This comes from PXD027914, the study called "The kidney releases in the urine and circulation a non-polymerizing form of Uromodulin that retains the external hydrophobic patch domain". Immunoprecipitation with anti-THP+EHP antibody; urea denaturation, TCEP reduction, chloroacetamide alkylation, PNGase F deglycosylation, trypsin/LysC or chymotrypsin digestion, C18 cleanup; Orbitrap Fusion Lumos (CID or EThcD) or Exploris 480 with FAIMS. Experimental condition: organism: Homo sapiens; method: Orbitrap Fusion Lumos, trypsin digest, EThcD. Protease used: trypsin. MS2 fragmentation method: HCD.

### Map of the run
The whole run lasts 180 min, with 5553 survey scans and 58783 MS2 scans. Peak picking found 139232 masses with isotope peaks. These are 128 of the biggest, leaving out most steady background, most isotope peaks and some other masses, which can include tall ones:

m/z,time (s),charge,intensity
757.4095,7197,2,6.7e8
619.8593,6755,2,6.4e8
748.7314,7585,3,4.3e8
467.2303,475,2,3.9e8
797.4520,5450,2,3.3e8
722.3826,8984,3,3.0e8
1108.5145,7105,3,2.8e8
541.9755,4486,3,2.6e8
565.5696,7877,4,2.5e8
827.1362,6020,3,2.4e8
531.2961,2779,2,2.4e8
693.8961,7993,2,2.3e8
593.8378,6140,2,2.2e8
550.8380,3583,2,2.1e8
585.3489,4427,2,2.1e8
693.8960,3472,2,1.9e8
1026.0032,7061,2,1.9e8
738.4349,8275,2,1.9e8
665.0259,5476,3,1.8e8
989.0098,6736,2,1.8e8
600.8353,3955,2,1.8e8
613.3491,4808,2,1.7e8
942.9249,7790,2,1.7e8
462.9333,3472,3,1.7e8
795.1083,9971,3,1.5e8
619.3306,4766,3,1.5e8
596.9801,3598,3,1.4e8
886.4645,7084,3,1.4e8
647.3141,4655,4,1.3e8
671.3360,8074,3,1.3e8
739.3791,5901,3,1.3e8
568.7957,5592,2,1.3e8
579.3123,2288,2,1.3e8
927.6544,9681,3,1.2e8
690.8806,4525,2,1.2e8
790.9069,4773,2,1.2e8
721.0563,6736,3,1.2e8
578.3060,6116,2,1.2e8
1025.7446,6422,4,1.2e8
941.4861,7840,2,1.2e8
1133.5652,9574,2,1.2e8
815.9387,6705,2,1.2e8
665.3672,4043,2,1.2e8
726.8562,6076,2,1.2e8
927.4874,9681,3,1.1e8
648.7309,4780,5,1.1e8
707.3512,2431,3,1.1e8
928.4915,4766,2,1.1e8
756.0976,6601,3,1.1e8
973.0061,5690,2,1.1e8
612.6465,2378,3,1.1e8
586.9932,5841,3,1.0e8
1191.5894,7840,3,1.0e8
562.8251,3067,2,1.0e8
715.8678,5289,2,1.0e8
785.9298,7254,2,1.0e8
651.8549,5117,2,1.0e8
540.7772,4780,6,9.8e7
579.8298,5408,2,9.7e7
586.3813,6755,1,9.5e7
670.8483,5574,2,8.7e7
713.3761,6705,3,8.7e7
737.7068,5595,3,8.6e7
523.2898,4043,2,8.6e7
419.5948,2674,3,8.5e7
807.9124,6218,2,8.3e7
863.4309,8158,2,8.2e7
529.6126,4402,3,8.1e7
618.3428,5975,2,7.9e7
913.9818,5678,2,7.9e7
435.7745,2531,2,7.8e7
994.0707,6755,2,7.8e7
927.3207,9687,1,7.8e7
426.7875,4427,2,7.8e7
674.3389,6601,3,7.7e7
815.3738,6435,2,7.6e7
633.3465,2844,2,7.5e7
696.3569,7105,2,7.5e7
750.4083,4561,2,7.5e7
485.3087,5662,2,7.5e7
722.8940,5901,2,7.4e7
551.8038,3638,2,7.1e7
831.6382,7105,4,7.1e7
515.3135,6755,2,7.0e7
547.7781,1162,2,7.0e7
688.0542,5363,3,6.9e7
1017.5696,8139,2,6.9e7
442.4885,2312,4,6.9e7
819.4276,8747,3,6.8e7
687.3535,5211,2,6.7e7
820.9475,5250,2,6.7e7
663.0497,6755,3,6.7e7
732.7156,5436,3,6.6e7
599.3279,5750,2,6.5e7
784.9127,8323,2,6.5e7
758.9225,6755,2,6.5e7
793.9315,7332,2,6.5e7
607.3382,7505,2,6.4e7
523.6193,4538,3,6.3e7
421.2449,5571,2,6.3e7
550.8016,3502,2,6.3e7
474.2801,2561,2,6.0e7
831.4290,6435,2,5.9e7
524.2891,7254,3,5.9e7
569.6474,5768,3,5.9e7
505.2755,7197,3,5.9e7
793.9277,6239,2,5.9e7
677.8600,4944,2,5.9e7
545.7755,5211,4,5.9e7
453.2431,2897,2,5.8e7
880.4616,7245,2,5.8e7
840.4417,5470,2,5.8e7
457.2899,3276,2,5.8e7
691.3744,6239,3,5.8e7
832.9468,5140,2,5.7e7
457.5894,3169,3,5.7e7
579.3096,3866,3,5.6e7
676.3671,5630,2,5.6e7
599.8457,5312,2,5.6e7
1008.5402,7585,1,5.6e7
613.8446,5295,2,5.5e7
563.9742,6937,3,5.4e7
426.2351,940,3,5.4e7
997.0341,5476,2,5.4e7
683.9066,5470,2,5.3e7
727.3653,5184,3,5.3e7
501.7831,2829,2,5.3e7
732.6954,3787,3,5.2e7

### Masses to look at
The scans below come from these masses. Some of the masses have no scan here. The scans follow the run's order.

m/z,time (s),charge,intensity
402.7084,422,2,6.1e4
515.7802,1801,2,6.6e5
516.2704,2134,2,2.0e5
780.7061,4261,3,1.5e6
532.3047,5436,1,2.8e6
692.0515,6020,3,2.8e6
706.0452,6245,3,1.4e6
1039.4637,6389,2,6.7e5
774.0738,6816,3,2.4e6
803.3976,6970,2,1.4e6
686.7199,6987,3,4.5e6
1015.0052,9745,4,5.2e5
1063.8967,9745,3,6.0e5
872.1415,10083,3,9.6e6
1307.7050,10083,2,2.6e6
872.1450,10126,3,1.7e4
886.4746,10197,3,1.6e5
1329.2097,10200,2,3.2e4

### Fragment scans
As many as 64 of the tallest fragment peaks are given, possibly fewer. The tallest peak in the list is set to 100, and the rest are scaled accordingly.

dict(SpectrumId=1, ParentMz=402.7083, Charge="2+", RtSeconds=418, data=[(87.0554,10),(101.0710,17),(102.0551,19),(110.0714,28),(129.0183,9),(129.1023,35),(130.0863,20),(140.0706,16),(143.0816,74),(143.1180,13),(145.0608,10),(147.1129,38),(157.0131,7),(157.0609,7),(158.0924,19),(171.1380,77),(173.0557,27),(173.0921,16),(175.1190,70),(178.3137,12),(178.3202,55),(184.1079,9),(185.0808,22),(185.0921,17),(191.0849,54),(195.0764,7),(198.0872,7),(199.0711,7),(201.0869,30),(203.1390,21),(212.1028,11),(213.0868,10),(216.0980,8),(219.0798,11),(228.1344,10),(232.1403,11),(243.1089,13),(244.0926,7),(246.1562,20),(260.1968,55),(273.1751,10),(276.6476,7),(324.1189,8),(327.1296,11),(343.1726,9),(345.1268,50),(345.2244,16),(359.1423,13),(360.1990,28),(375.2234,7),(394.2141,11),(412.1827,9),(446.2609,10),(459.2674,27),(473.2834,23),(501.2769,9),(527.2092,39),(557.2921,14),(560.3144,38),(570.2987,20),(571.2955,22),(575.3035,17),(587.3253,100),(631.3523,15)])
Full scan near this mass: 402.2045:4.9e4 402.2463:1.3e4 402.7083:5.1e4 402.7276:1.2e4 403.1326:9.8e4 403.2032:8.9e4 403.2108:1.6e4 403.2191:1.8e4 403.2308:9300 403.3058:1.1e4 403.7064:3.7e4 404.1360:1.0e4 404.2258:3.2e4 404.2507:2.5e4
Ion assignments: 147.1129 is y(1), 260.1968 is y(2), 375.2234 is y(3), 446.2609 is y(4), 575.3035 is y(5), 129.1023 is y(1)-H2O, 130.0863 is y(1)-NH3, 557.2921 is y(5)-H2O, 212.1028 is b(2)-H2O, 213.0868 is b(2)-NH3, 412.1827 is b(4)-H2O, 527.2092 is b(5)-H2O, 101.0710 is a(1), 102.0551 is immonium E
Ranking:
  QTEADLK (confidence 95%)

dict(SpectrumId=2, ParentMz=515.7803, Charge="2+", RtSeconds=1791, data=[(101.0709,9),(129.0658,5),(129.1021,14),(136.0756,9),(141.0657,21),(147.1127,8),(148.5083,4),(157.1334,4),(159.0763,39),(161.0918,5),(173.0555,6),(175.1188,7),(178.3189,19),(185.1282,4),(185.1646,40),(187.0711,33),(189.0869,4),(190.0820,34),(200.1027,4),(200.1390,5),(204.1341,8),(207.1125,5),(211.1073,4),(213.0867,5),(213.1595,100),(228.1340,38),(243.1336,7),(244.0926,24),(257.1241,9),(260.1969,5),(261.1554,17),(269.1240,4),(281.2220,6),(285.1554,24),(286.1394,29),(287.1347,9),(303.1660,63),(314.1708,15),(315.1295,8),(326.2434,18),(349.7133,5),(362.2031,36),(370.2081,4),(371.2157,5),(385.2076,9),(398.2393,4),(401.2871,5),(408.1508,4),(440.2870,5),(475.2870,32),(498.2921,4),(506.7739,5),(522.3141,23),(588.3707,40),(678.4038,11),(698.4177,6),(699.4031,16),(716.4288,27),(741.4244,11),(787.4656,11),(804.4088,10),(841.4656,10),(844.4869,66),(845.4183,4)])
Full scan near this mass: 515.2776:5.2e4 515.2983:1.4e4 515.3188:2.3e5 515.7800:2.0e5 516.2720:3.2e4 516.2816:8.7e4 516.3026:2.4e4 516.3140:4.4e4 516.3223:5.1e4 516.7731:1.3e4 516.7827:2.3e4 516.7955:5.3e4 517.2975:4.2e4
Ion assignments: 147.1127 is y(1), 204.1341 is y(2), 261.1554 is y(3), 362.2031 is y(4), 475.2870 is y(5), 588.3707 is y(6), 716.4288 is y(7), 787.4656 is y(8), 844.4869 is y(9), 187.0711 is b(2), 244.0926 is b(3), 315.1295 is b(4), 129.1021 is y(1)-H2O, 698.4177 is y(7)-H2O, 699.4031 is y(7)-NH3, 349.7133 is y(7)-H2O++, 159.0763 is a(2), 287.1347 is a(4), 506.7739 is precursor-H2O++, 257.1241 is int(GAQ), 370.2081 is int(GAQL), 101.0709 is immonium Q
Ranking:
  GEGAQLLTGGK (confidence 99%)

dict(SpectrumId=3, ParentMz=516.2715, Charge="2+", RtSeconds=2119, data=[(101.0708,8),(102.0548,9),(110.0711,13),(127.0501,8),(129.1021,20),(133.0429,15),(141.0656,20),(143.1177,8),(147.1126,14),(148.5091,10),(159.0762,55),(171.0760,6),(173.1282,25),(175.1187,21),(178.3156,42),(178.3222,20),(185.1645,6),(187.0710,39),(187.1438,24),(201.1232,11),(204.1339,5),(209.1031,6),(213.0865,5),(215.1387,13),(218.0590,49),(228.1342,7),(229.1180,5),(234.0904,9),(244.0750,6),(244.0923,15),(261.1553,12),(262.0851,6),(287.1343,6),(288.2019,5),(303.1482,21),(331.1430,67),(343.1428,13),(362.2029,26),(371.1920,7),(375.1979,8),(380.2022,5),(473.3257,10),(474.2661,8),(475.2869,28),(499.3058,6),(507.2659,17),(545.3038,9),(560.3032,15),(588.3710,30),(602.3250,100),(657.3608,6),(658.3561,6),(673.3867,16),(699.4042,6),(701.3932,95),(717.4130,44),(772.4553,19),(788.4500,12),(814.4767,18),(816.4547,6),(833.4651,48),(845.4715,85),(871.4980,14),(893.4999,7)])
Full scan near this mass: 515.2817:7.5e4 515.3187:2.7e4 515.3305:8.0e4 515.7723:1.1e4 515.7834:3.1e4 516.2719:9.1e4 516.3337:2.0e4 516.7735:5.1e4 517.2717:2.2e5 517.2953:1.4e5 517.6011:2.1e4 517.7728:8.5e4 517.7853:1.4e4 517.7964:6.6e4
Ion assignments: 147.1126 is y(1), 204.1339 is y(2), 261.1553 is y(3), 362.2029 is y(4), 475.2869 is y(5), 588.3710 is y(6), 717.4130 is y(7), 788.4500 is y(8), 845.4715 is y(9), 187.0710 is b(2), 244.0923 is b(3), 129.1021 is y(1)-H2O, 699.4042 is y(7)-H2O, 159.0762 is a(2), 507.2659 is precursor-H2O++, 371.1920 is int(GAEL), 102.0548 is immonium E
Ranking:
  GEGAELLTGGK (confidence 80%)
  GEGAQ[Deamidated]LLTGGK (confidence 10%)
Another sequence also explains some of the peaks.

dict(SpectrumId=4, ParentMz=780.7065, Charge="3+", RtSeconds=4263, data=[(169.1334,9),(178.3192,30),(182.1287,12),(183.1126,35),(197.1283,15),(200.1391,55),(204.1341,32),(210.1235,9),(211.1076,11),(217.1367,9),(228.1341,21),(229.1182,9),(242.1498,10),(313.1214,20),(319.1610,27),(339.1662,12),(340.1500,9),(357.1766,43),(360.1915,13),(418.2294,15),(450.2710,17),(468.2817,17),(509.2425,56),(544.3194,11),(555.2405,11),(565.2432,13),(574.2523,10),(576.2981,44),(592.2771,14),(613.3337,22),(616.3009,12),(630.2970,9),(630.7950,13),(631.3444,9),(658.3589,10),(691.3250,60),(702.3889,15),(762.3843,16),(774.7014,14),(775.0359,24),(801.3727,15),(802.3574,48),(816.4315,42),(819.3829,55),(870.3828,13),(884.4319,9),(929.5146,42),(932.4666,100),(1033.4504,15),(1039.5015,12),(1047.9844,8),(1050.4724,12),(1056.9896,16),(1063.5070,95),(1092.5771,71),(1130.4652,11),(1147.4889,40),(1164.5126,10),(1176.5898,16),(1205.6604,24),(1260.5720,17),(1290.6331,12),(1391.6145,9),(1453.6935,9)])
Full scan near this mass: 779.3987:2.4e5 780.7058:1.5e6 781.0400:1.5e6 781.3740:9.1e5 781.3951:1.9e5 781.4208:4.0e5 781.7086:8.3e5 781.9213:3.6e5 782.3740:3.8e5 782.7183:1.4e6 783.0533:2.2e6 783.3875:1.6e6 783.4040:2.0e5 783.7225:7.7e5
Ion assignments: 204.1341 is y(2), 319.1610 is y(3), 418.2294 is y(4), 576.2981 is y(6), 691.3250 is y(7), 819.3829 is y(8), 932.4666 is y(9), 1063.5070 is y(10), 1176.5898 is y(11), 1290.6331 is y(12), 1453.6935 is y(13), 884.4319 is y(16)++, 1056.9896 is y(19)++, 228.1341 is b(2), 357.1766 is b(3), 1050.4724 is b(9), 1164.5126 is b(10), 801.3727 is y(8)-H2O, 802.3574 is y(8)-NH3, 1047.9844 is y(19)-H2O++, 210.1235 is b(2)-H2O, 211.1076 is b(2)-NH3, 339.1662 is b(3)-H2O, 340.1500 is b(3)-NH3, 555.2405 is b(5)-H2O, 870.3828 is b(8)-NH3, 1033.4504 is b(9)-NH3, 1147.4889 is b(10)-NH3, 574.2523 is b(10)-NH3++, 1260.5720 is b(11)-NH3, 630.2970 is b(11)-H2O++, 630.7950 is b(11)-NH3++, 1391.6145 is b(12)-NH3, 200.1391 is a(2), 774.7014 is precursor-H2O+++, 775.0359 is precursor-NH3+++, 242.1498 is int(LQ)
Ranking:
  QVETDGKEYNIMLQDGTVDGK (confidence 99%)
Likely co-fragmented peptide: VEQIYLNSAGAQLR (2+), giving 229.1182 is b(2), 544.3194 is y(5), 702.3889 is y(7), 816.4315 is y(8), 929.5146 is y(9), 1092.5771 is y(10), 1205.6604 is y(11)

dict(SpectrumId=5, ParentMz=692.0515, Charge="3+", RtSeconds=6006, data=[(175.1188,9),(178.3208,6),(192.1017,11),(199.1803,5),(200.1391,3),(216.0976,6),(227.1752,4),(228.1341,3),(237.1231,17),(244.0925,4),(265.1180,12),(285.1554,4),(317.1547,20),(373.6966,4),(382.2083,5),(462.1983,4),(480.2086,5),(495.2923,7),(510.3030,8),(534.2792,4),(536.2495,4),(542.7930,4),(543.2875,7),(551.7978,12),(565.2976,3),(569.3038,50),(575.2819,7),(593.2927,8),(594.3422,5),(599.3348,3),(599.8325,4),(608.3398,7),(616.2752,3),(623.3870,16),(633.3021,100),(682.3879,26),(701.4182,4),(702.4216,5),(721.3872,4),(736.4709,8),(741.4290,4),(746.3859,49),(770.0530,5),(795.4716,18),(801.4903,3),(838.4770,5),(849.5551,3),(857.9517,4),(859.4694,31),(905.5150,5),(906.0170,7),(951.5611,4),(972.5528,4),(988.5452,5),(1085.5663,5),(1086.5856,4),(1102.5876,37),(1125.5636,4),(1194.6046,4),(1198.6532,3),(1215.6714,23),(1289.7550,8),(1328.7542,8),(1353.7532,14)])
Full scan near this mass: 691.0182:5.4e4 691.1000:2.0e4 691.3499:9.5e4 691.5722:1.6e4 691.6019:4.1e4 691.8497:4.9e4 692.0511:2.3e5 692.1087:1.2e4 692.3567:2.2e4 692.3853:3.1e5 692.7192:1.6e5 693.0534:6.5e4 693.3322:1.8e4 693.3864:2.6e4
Ion assignments: 175.1188 is y(1), 536.2495 is y(4), 633.3021 is y(5), 317.1547 is y(5)++, 746.3859 is y(6), 373.6966 is y(6)++, 859.4694 is y(7), 972.5528 is y(8), 1353.7532 is y(12), 741.4290 is y(13)++, 905.5150 is y(16)++, 265.1180 is b(2), 480.2086 is b(4), 593.2927 is b(5), 721.3872 is b(6), 988.5452 is b(9), 1102.5876 is b(10), 551.7978 is b(10)++, 1215.6714 is b(11), 608.3398 is b(11)++, 1328.7542 is b(12), 569.3038 is y(5)-CH4SO, 616.2752 is y(5)-NH3, 285.1554 is y(5)-CH4SO++, 682.3879 is y(6)-CH4SO, 795.4716 is y(7)-CH4SO, 1289.7550 is y(12)-CH4SO, 462.1983 is b(4)-H2O, 575.2819 is b(5)-H2O, 1085.5663 is b(10)-NH3, 542.7930 is b(10)-H2O++, 543.2875 is b(10)-NH3++, 1198.6532 is b(11)-NH3, 599.3348 is b(11)-H2O++, 599.8325 is b(11)-NH3++, 237.1231 is a(2), 565.2976 is a(5), 199.1803 is int(II-CO), 200.1391 is int(LN-CO), 216.0976 is int(TN), 227.1752 is int(II), 228.1341 is int(LN), 382.2083 is int(PGLN), 495.2923 is int(PGLNI), 906.0170 is y(16)++ isotope
Ranking:
  YTNTLKPGLNIIIPVM[Oxidation]DR (confidence 99%)

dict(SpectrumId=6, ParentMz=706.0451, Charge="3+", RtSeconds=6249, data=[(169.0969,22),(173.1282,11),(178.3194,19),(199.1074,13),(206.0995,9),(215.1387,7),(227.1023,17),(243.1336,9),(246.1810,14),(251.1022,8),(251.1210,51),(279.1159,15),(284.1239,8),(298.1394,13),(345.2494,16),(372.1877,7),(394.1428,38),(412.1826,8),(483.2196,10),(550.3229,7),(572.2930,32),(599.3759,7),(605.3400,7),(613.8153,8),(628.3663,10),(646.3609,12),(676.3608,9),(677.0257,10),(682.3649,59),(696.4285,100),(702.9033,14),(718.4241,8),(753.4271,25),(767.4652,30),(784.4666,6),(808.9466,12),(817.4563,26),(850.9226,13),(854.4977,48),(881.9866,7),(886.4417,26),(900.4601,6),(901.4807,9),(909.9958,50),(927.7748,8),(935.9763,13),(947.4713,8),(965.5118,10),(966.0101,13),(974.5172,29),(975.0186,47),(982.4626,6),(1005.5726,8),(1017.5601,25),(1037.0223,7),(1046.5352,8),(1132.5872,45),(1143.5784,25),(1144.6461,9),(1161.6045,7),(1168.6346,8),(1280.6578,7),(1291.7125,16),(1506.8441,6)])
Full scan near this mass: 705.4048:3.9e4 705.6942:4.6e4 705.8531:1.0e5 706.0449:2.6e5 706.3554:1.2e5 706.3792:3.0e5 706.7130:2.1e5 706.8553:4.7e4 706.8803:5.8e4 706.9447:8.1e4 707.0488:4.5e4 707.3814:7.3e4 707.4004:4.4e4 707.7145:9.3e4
Ion assignments: 246.1810 is y(2), 345.2494 is y(3), 173.1282 is y(3)++, 628.3663 is y(6), 784.4666 is y(7), 1144.6461 is y(10), 1291.7125 is y(11), 646.3609 is y(11)++, 702.9033 is y(12)++, 753.4271 is y(13)++, 817.4563 is y(14)++, 909.9958 is y(16)++, 974.5172 is y(17)++, 682.3649 is y(18)+++, 169.0969 is b(2), 298.1394 is b(3), 483.2196 is b(5), 886.4417 is b(16)++, 935.9763 is b(17)++, 808.9466 is y(14)-NH3++, 901.4807 is y(16)-NH3++, 965.5118 is y(17)-H2O++, 966.0101 is y(17)-NH3++, 284.1239 is int(PEG), 412.1826 is int(PEGQ), 975.0186 is y(17)++ isotope
Ranking:
  APEGQQTLFNFVRPADVVK (confidence 99%)

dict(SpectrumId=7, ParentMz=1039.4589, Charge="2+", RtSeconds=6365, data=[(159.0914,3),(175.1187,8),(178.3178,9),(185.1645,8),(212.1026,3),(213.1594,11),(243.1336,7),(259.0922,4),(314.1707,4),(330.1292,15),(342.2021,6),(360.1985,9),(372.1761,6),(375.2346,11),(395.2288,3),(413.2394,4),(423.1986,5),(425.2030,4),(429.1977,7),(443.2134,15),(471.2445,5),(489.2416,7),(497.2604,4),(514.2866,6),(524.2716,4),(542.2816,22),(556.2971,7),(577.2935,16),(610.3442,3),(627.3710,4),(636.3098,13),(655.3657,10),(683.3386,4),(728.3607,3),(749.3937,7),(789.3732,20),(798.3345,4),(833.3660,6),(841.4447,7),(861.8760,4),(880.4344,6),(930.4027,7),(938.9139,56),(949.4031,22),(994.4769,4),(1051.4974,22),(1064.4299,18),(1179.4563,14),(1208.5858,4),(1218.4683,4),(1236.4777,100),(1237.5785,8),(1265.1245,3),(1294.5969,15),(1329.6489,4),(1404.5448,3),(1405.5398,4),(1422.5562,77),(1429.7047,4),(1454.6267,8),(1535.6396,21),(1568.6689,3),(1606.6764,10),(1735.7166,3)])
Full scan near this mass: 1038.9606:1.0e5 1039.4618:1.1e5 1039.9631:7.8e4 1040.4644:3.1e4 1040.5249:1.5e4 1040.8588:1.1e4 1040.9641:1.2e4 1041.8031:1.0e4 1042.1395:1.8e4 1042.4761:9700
Ion assignments: none
Ranking: not identified

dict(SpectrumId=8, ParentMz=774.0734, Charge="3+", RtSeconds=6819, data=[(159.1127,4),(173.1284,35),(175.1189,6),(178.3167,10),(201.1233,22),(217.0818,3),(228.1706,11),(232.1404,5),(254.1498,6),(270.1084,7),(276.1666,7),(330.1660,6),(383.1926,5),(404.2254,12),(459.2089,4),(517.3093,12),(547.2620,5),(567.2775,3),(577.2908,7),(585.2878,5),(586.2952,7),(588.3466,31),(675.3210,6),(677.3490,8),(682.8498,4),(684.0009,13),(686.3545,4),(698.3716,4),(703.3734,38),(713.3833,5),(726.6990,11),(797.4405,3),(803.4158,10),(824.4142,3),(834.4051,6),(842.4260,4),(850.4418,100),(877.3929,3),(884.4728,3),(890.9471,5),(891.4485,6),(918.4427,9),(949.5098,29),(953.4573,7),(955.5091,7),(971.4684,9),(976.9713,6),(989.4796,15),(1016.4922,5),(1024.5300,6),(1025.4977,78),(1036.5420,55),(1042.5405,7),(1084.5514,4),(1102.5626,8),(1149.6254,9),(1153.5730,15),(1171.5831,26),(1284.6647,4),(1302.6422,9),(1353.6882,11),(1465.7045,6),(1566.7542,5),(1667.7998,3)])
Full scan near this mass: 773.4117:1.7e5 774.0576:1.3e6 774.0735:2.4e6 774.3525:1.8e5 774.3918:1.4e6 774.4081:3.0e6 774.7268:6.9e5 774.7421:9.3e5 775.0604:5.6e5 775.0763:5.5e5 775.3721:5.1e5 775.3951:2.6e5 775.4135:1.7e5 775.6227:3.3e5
Ion assignments: 175.1189 is y(1), 276.1666 is y(2), 404.2254 is y(3), 517.3093 is y(4), 588.3466 is y(5), 703.3734 is y(6), 850.4418 is y(7), 949.5098 is y(8), 1036.5420 is y(9), 1149.6254 is y(10), 201.1233 is b(2), 330.1660 is b(3), 459.2089 is b(4), 797.4405 is b(7), 884.4728 is b(8), 955.5091 is b(9), 1042.5405 is b(10), 1171.5831 is b(11), 586.2952 is b(11)++, 1284.6647 is b(12), 686.3545 is b(13)++, 1024.5300 is b(10)-H2O, 1153.5730 is b(11)-H2O, 577.2908 is b(11)-H2O++, 1353.6882 is b(13)-H2O, 677.3490 is b(13)-H2O++, 173.1284 is a(2), 217.0818 is int(SE), 585.2878 is int(PLSASE)
Ranking:
  TVEEKPLSASELSVFDALQTR (confidence 99%)

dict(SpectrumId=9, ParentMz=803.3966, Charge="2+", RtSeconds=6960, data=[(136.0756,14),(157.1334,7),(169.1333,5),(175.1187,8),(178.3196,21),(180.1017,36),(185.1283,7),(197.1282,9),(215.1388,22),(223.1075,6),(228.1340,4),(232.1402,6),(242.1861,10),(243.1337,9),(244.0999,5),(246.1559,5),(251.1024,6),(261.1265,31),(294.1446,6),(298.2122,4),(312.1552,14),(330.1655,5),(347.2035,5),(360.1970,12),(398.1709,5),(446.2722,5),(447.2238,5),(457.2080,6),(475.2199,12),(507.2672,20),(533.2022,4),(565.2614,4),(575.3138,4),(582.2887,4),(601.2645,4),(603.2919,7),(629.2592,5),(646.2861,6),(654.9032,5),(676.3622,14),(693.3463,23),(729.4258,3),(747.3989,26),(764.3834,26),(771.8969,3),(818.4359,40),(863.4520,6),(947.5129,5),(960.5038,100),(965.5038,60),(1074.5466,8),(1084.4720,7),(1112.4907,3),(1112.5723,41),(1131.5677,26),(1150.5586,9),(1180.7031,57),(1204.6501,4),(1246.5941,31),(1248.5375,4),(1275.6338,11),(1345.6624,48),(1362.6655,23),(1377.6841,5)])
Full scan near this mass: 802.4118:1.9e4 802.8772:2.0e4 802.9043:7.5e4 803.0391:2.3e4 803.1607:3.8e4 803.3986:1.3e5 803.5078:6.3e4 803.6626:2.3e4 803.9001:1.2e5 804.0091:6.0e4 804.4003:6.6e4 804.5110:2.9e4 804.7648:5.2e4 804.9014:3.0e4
Ion assignments: 175.1187 is y(1), 232.1402 is y(2), 507.2672 is y(4), 693.3463 is y(5), 764.3834 is y(6), 863.4520 is y(7), 960.5038 is y(8), 1074.5466 is y(9), 1131.5677 is y(10), 1345.6624 is y(12), 261.1265 is b(2), 360.1970 is b(3), 475.2199 is b(4), 646.2861 is b(6), 1246.5941 is b(11), 197.1282 is b(2)-CH4SO, 457.2080 is b(4)-H2O, 582.2887 is b(6)-CH4SO, 629.2592 is b(6)-NH3, 447.2238 is a(4)
Ranking:
  IM[Oxidation]VDGNPVAWFQGR (confidence 99%)
Likely co-fragmented peptide: EISYFFAATEVTAR (2+), giving 243.1337 is b(2), 246.1559 is y(2), 330.1655 is b(3), 347.2035 is y(3), 446.2722 is y(4), 575.3138 is y(5), 676.3622 is y(6), 747.3989 is y(7), 818.4359 is y(8), 965.5038 is y(9), 1112.5723 is y(10), 1275.6338 is y(11), 1362.6655 is y(12)

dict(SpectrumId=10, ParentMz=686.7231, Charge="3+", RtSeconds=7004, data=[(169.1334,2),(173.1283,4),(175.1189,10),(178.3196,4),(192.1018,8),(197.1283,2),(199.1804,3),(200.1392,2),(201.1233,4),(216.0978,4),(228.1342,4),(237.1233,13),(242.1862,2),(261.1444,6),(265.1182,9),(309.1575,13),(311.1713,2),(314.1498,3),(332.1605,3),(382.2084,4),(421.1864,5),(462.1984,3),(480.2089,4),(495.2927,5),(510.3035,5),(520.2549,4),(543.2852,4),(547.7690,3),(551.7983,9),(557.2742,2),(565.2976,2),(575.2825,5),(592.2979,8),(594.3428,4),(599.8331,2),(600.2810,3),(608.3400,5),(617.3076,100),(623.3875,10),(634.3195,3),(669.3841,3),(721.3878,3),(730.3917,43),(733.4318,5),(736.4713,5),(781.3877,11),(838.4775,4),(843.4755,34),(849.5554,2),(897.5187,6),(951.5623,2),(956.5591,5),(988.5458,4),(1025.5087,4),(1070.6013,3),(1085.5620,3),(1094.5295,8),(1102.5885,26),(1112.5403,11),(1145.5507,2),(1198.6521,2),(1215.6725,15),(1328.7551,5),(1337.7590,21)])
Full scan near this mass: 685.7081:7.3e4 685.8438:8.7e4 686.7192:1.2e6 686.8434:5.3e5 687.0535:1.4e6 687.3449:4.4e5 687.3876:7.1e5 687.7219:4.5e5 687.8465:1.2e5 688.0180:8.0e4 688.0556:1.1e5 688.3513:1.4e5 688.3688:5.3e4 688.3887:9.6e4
Against scan 5, the neutral mass is about 15.99 Da lighter. Shared peaks include scan 5's b(6), b(9), b(10), b(10)++, b(11), b(11)++, b(12) and y(1). Shifted by that mass, divided by the ion's charge: scan 5's y(4) to 520.2549, y(5) to 617.3076, y(5)++ to 309.1575, y(6) to 730.3917, y(7) to 843.4755.
Ion assignments: 175.1189 is y(1), 421.1864 is y(3), 520.2549 is y(4), 617.3076 is y(5), 309.1575 is y(5)++, 730.3917 is y(6), 843.4755 is y(7), 956.5591 is y(8), 1070.6013 is y(9), 1337.7590 is y(12), 669.3841 is y(12)++, 733.4318 is y(13)++, 897.5187 is y(16)++, 265.1182 is b(2), 480.2089 is b(4), 721.3878 is b(6), 988.5458 is b(9), 1102.5885 is b(10), 551.7983 is b(10)++, 1215.6725 is b(11), 608.3400 is b(11)++, 1328.7551 is b(12), 600.2810 is y(5)-NH3, 462.1984 is b(4)-H2O, 575.2825 is b(5)-H2O, 1085.5620 is b(10)-NH3, 543.2852 is b(10)-NH3++, 1198.6521 is b(11)-NH3, 237.1233 is a(2), 169.1334 is int(PV-CO), 197.1283 is int(PV), 216.0978 is int(TN), 242.1862 is int(LK), 382.2084 is int(PGLN), 495.2927 is int(PGLNI)
Ranking:
  YTNTLKPGLNIIIPVMDR (confidence 90%)
Likely co-fragmented peptide: INDKYFPFSIE (2+), giving 228.1342 is b(2), 261.1444 is y(2), 592.2979 is y(5), 634.3195 is b(5), 781.3877 is b(6), 1025.5087 is b(8), 1112.5403 is b(9), 1145.5507 is y(9)

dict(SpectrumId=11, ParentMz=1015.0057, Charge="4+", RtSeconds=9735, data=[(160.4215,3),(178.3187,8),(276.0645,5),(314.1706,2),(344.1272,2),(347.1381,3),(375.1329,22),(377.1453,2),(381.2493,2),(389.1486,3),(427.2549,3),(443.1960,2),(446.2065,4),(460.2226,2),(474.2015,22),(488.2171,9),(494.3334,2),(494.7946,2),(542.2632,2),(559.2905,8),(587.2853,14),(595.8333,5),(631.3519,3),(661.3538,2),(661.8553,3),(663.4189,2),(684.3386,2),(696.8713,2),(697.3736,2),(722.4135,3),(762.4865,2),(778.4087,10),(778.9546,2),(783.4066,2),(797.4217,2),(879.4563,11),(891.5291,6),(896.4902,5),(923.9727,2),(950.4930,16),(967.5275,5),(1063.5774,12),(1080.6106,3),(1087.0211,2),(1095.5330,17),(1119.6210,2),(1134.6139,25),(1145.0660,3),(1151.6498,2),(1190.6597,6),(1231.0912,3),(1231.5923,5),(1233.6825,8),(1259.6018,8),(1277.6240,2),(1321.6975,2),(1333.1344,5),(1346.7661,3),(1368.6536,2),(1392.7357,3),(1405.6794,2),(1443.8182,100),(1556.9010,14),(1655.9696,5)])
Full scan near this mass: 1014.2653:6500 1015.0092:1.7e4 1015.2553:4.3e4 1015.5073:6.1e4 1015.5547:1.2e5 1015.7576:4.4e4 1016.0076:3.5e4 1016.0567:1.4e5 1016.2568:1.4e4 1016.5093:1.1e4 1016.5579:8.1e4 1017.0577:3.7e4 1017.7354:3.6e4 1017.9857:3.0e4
Ion assignments: 631.3519 is y(5), 1277.6240 is y(10), 1405.6794 is y(11), 923.9727 is y(15)++, 1095.5330 is y(18)++, 1145.0660 is y(19)++, 1231.0912 is y(21)++, 1259.6018 is y(22)++, 1333.1344 is y(23)++, 1368.6536 is y(24)++, 663.4189 is b(6), 762.4865 is b(7), 891.5291 is b(8), 494.7946 is b(9)++, 1119.6210 is b(10), 1190.6597 is b(11), 595.8333 is b(11)++, 1321.6975 is b(12), 661.3538 is b(12)++, 1392.7357 is b(13), 696.8713 is b(13)++, 1087.0211 is y(18)-NH3++, 661.8553 is b(12)++ isotope, 697.3736 is b(13)++ isotope, 1231.5923 is y(21)++ isotope
Ranking:
  LSLVHIVEPMAMAFGGDVPMDLSQLQQQQFDQAKER (confidence 90%)
Likely co-fragmented peptide: C[Carbamidomethyl]DVVLPLVAIATPIEYTR (2+), giving 276.0645 is b(2), 375.1329 is b(3), 474.2015 is b(4), 587.2853 is b(5), 684.3386 is b(6), 778.4087 is y(6), 797.4217 is b(7), 879.4563 is y(7), 896.4902 is b(8), 950.4930 is y(8), 967.5275 is b(9), 1063.5774 is y(9), 1080.6106 is b(10), 1134.6139 is y(10), 1151.6498 is b(11), 1233.6825 is y(11), 1346.7661 is y(12), 1443.8182 is y(13), 1556.9010 is y(14), 1655.9696 is y(15)

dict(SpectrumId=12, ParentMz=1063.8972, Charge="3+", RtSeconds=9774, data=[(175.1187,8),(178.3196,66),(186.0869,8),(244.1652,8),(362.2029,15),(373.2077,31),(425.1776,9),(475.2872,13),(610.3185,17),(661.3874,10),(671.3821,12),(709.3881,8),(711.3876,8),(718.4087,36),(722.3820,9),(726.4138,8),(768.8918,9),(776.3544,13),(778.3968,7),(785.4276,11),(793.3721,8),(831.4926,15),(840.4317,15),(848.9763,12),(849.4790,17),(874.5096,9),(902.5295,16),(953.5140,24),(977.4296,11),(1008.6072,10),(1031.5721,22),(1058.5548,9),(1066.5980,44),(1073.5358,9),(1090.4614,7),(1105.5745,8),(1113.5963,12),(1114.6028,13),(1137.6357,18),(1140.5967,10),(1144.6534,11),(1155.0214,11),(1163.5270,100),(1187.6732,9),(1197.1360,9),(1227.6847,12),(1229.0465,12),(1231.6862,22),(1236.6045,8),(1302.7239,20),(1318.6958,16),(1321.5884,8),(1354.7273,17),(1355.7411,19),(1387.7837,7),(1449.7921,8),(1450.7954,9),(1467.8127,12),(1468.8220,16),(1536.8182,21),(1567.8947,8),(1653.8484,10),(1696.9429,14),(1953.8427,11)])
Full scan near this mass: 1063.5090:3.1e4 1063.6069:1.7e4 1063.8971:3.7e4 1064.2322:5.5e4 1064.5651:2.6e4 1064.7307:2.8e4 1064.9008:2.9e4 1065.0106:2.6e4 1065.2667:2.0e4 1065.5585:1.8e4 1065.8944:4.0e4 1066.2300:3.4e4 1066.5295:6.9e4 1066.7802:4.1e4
Ion assignments: none
Ranking: not identified

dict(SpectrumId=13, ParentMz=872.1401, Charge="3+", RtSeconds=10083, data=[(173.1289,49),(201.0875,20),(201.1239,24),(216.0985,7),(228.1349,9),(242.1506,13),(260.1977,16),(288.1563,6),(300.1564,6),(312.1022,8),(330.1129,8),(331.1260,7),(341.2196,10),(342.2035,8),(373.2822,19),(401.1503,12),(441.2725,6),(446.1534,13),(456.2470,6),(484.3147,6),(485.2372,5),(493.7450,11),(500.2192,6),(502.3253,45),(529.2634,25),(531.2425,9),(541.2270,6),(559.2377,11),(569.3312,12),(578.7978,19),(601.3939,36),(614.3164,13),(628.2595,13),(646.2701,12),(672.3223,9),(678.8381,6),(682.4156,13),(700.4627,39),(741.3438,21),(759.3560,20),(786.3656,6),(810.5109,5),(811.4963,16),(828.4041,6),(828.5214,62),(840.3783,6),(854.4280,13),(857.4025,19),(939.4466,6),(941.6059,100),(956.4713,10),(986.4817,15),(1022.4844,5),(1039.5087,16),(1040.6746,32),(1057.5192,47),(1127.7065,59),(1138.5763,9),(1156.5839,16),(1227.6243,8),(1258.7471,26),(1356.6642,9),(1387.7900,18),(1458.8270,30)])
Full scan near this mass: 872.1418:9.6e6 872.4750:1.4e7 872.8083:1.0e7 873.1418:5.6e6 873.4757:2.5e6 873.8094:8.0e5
Ion assignments: 260.1977 is y(2), 373.2822 is y(3), 502.3253 is y(4), 601.3939 is y(5), 700.4627 is y(6), 828.5214 is y(7), 941.6059 is y(8), 1040.6746 is y(9), 1127.7065 is y(10), 1258.7471 is y(11), 1387.7900 is y(12), 1458.8270 is y(13), 201.1239 is b(2), 288.1563 is b(3), 531.2425 is b(5), 646.2701 is b(6), 759.3560 is b(7), 986.4817 is b(9), 1057.5192 is b(10), 1156.5839 is b(11), 1227.6243 is b(12), 1356.6642 is b(13), 484.3147 is y(4)-H2O, 810.5109 is y(7)-H2O, 811.4963 is y(7)-NH3, 628.2595 is b(6)-H2O, 741.3438 is b(7)-H2O, 854.4280 is b(8)-H2O, 1039.5087 is b(10)-H2O, 1138.5763 is b(11)-H2O, 173.1289 is a(2), 201.0875 is int(AE), 216.0985 is int(SQ), 228.1349 is int(LN), 242.1506 is int(LQ), 300.1564 is int(VAE), 331.1260 is int(SQD), 341.2196 is int(ILN), 342.2035 is int(DIL), 441.2725 is int(VVEL), 446.1534 is int(SQDD), 456.2470 is int(DILN)
Ranking:
  SISQDDILNAVAEMSVLQVVELIK (confidence 99%)

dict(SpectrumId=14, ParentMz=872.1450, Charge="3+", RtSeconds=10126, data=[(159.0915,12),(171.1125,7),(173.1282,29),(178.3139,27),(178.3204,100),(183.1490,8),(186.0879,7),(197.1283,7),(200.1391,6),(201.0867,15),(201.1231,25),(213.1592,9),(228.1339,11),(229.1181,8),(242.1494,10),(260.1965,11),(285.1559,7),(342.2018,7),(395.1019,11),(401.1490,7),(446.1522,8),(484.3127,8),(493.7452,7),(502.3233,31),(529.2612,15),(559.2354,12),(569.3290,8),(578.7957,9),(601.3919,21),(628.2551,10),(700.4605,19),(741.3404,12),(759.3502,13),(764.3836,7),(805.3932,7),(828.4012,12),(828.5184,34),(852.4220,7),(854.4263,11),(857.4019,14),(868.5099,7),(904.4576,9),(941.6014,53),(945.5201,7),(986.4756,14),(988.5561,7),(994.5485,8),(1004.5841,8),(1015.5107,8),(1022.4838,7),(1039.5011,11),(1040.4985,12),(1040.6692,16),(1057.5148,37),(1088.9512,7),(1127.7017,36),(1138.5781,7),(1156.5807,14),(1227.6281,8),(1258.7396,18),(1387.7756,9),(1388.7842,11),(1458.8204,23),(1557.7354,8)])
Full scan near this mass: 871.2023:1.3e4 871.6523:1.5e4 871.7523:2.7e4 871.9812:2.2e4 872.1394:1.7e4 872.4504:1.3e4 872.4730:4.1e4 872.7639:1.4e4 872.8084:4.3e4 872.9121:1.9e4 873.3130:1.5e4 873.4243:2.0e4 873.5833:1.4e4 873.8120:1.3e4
Same precursor as scan 13. Recurring here: scan 13's y(6), y(7), y(8), y(9), y(10), y(11), y(12) and y(13).
Ion assignments: 260.1965 is y(2), 502.3233 is y(4), 601.3919 is y(5), 700.4605 is y(6), 828.5184 is y(7), 941.6014 is y(8), 1040.6692 is y(9), 1127.7017 is y(10), 1258.7396 is y(11), 1387.7756 is y(12), 1458.8204 is y(13), 201.1231 is b(2), 759.3502 is b(7), 986.4756 is b(9), 1057.5148 is b(10), 1156.5807 is b(11), 1227.6281 is b(12), 484.3127 is y(4)-H2O, 628.2551 is b(6)-H2O, 741.3404 is b(7)-H2O, 854.4263 is b(8)-H2O, 1039.5011 is b(10)-H2O, 1138.5781 is b(11)-H2O, 173.1282 is a(2), 171.1125 is int(AV), 186.0879 is int(NA), 200.1391 is int(LN-CO), 201.0867 is int(AE), 213.1592 is int(VL), 228.1339 is int(LN), 229.1181 is int(DI), 242.1494 is int(LQ), 285.1559 is int(NAV), 342.2018 is int(DIL), 446.1522 is int(SQDD), 1040.4985 is b(10)-H2O isotope, 1388.7842 is y(12) isotope
Ranking:
  SISQDDILNAVAEMSVLQVVELIK (confidence 90%)

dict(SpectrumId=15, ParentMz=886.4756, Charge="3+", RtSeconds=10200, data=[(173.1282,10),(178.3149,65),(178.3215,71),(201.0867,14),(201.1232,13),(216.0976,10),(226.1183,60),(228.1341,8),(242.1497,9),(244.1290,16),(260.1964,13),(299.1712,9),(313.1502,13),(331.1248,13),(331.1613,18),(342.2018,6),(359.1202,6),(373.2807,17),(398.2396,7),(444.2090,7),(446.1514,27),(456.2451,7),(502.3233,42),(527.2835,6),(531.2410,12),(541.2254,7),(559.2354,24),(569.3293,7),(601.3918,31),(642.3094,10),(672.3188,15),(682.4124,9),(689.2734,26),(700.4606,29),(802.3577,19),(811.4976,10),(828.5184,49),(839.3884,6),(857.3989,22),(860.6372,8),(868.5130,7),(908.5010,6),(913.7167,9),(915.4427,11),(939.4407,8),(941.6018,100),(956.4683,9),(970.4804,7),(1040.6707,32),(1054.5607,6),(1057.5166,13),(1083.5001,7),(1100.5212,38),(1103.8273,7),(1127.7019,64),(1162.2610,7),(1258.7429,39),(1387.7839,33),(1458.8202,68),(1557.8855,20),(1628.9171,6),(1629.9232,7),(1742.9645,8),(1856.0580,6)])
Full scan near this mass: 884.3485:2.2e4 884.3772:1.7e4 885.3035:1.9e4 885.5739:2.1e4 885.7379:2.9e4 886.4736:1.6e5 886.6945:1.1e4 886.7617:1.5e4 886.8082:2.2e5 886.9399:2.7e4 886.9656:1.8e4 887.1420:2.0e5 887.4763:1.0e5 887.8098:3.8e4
Relative to scan 14, the neutral mass is about 42.99 Da heavier. The peaks in common include that scan's y(6), y(7), y(8), y(9), y(10), y(11), y(12) and y(13). Moved by the same mass: that scan's b(7) to 802.3577, b(10) to 1100.5212.
Ion assignments: 260.1964 is y(2), 373.2807 is y(3), 502.3233 is y(4), 601.3918 is y(5), 700.4606 is y(6), 828.5184 is y(7), 941.6018 is y(8), 1040.6707 is y(9), 1127.7019 is y(10), 1258.7429 is y(11), 1387.7839 is y(12), 1458.8202 is y(13), 1557.8855 is y(14), 1628.9171 is y(15), 1742.9645 is y(16), 1856.0580 is y(17), 244.1290 is b(2), 331.1613 is b(3), 689.2734 is b(6), 802.3577 is b(7), 915.4427 is b(8), 1100.5212 is b(10), 811.4976 is y(7)-NH3, 226.1183 is b(2)-H2O, 313.1502 is b(3)-H2O, 1083.5001 is b(10)-NH3, 173.1282 is int(IS-CO), 201.0867 is int(AE), 201.1232 is int(IS), 216.0976 is int(SQ), 228.1341 is int(LN), 242.1497 is int(LQ), 299.1712 is int(LNA), 331.1248 is int(SQD), 342.2018 is int(DIL), 359.1202 is int(QDD), 398.2396 is int(LNAV), 444.2090 is int(ISQD), 446.1514 is int(SQDD), 456.2451 is int(DILN), 1629.9232 is y(15) isotope
Ranking:
  [Carbamyl]-SISQDDILNAVAEMSVLQVVELIK (confidence 80%)

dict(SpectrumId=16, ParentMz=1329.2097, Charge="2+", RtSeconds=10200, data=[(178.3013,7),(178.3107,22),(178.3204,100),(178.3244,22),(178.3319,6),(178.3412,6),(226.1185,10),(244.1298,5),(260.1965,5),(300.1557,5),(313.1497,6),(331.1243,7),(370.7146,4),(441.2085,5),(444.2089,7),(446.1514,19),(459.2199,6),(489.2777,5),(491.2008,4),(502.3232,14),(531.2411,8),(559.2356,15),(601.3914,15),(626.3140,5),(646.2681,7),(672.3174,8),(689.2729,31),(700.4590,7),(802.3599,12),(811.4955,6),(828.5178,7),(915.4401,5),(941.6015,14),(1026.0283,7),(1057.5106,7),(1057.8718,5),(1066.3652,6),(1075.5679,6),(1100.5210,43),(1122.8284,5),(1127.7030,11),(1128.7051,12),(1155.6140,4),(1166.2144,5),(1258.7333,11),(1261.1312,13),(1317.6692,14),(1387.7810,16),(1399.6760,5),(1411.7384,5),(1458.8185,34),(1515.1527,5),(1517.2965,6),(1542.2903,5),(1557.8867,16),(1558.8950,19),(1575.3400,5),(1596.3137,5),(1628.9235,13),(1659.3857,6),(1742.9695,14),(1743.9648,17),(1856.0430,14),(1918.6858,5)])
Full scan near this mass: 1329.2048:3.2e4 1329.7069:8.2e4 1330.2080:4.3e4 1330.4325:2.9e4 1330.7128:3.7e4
Against scan 14, the neutral mass is about 42.99 Da heavier. Recurring here: that scan's y(5), y(6), y(7), y(8), y(10), y(11), y(12) and y(13). Shifted by that mass: scan 14's b(7) to 802.3599, b(10) to 1100.5210.
Ion assignments: 260.1965 is y(2), 502.3232 is y(4), 601.3914 is y(5), 700.4590 is y(6), 828.5178 is y(7), 941.6015 is y(8), 1127.7030 is y(10), 1258.7333 is y(11), 1387.7810 is y(12), 1458.8185 is y(13), 1557.8867 is y(14), 1628.9235 is y(15), 1742.9695 is y(16), 1856.0430 is y(17), 244.1298 is b(2), 459.2199 is b(4), 689.2729 is b(6), 802.3599 is b(7), 915.4401 is b(8), 1100.5210 is b(10), 1399.6760 is b(13), 811.4955 is y(7)-NH3, 1155.6140 is y(21)-NH3++, 226.1185 is b(2)-H2O, 313.1497 is b(3)-H2O, 441.2085 is b(4)-H2O, 300.1557 is int(VAE), 331.1243 is int(SQD), 444.2089 is int(ISQD), 446.1514 is int(SQDD), 1128.7051 is y(10) isotope, 1558.8950 is y(14) isotope, 1743.9648 is y(16) isotope
Ranking:
  [Carbamyl]-SISQDDILNAVAEMSVLQVVELIK (confidence 90%)

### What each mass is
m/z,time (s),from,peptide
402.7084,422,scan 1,QTEADLK
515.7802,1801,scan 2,GEGAQLLTGGK
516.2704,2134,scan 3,GEGAELLTGGK (uncertain)
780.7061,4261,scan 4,QVETDGKEYNIMLQDGTVDGK
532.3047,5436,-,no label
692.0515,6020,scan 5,YTNTLKPGLNIIIPVM[Oxidation]DR
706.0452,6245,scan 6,APEGQQTLFNFVRPADVVK
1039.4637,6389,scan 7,no label
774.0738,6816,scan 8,TVEEKPLSASELSVFDALQTR
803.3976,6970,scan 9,IM[Oxidation]VDGNPVAWFQGR
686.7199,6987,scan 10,YTNTLKPGLNIIIPVMDR
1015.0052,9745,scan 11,LSLVHIVEPMAMAFGGDVPMDLSQLQQQQFDQAKER
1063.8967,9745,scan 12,no label
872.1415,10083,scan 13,SISQDDILNAVAEMSVLQVVELIK
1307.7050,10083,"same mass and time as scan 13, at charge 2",SISQDDILNAVAEMSVLQVVELIK
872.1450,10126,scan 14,SISQDDILNAVAEMSVLQVVELIK
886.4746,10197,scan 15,[Carbamyl]-SISQDDILNAVAEMSVLQVVELIK (uncertain)
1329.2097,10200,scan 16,[Carbamyl]-SISQDDILNAVAEMSVLQVVELIK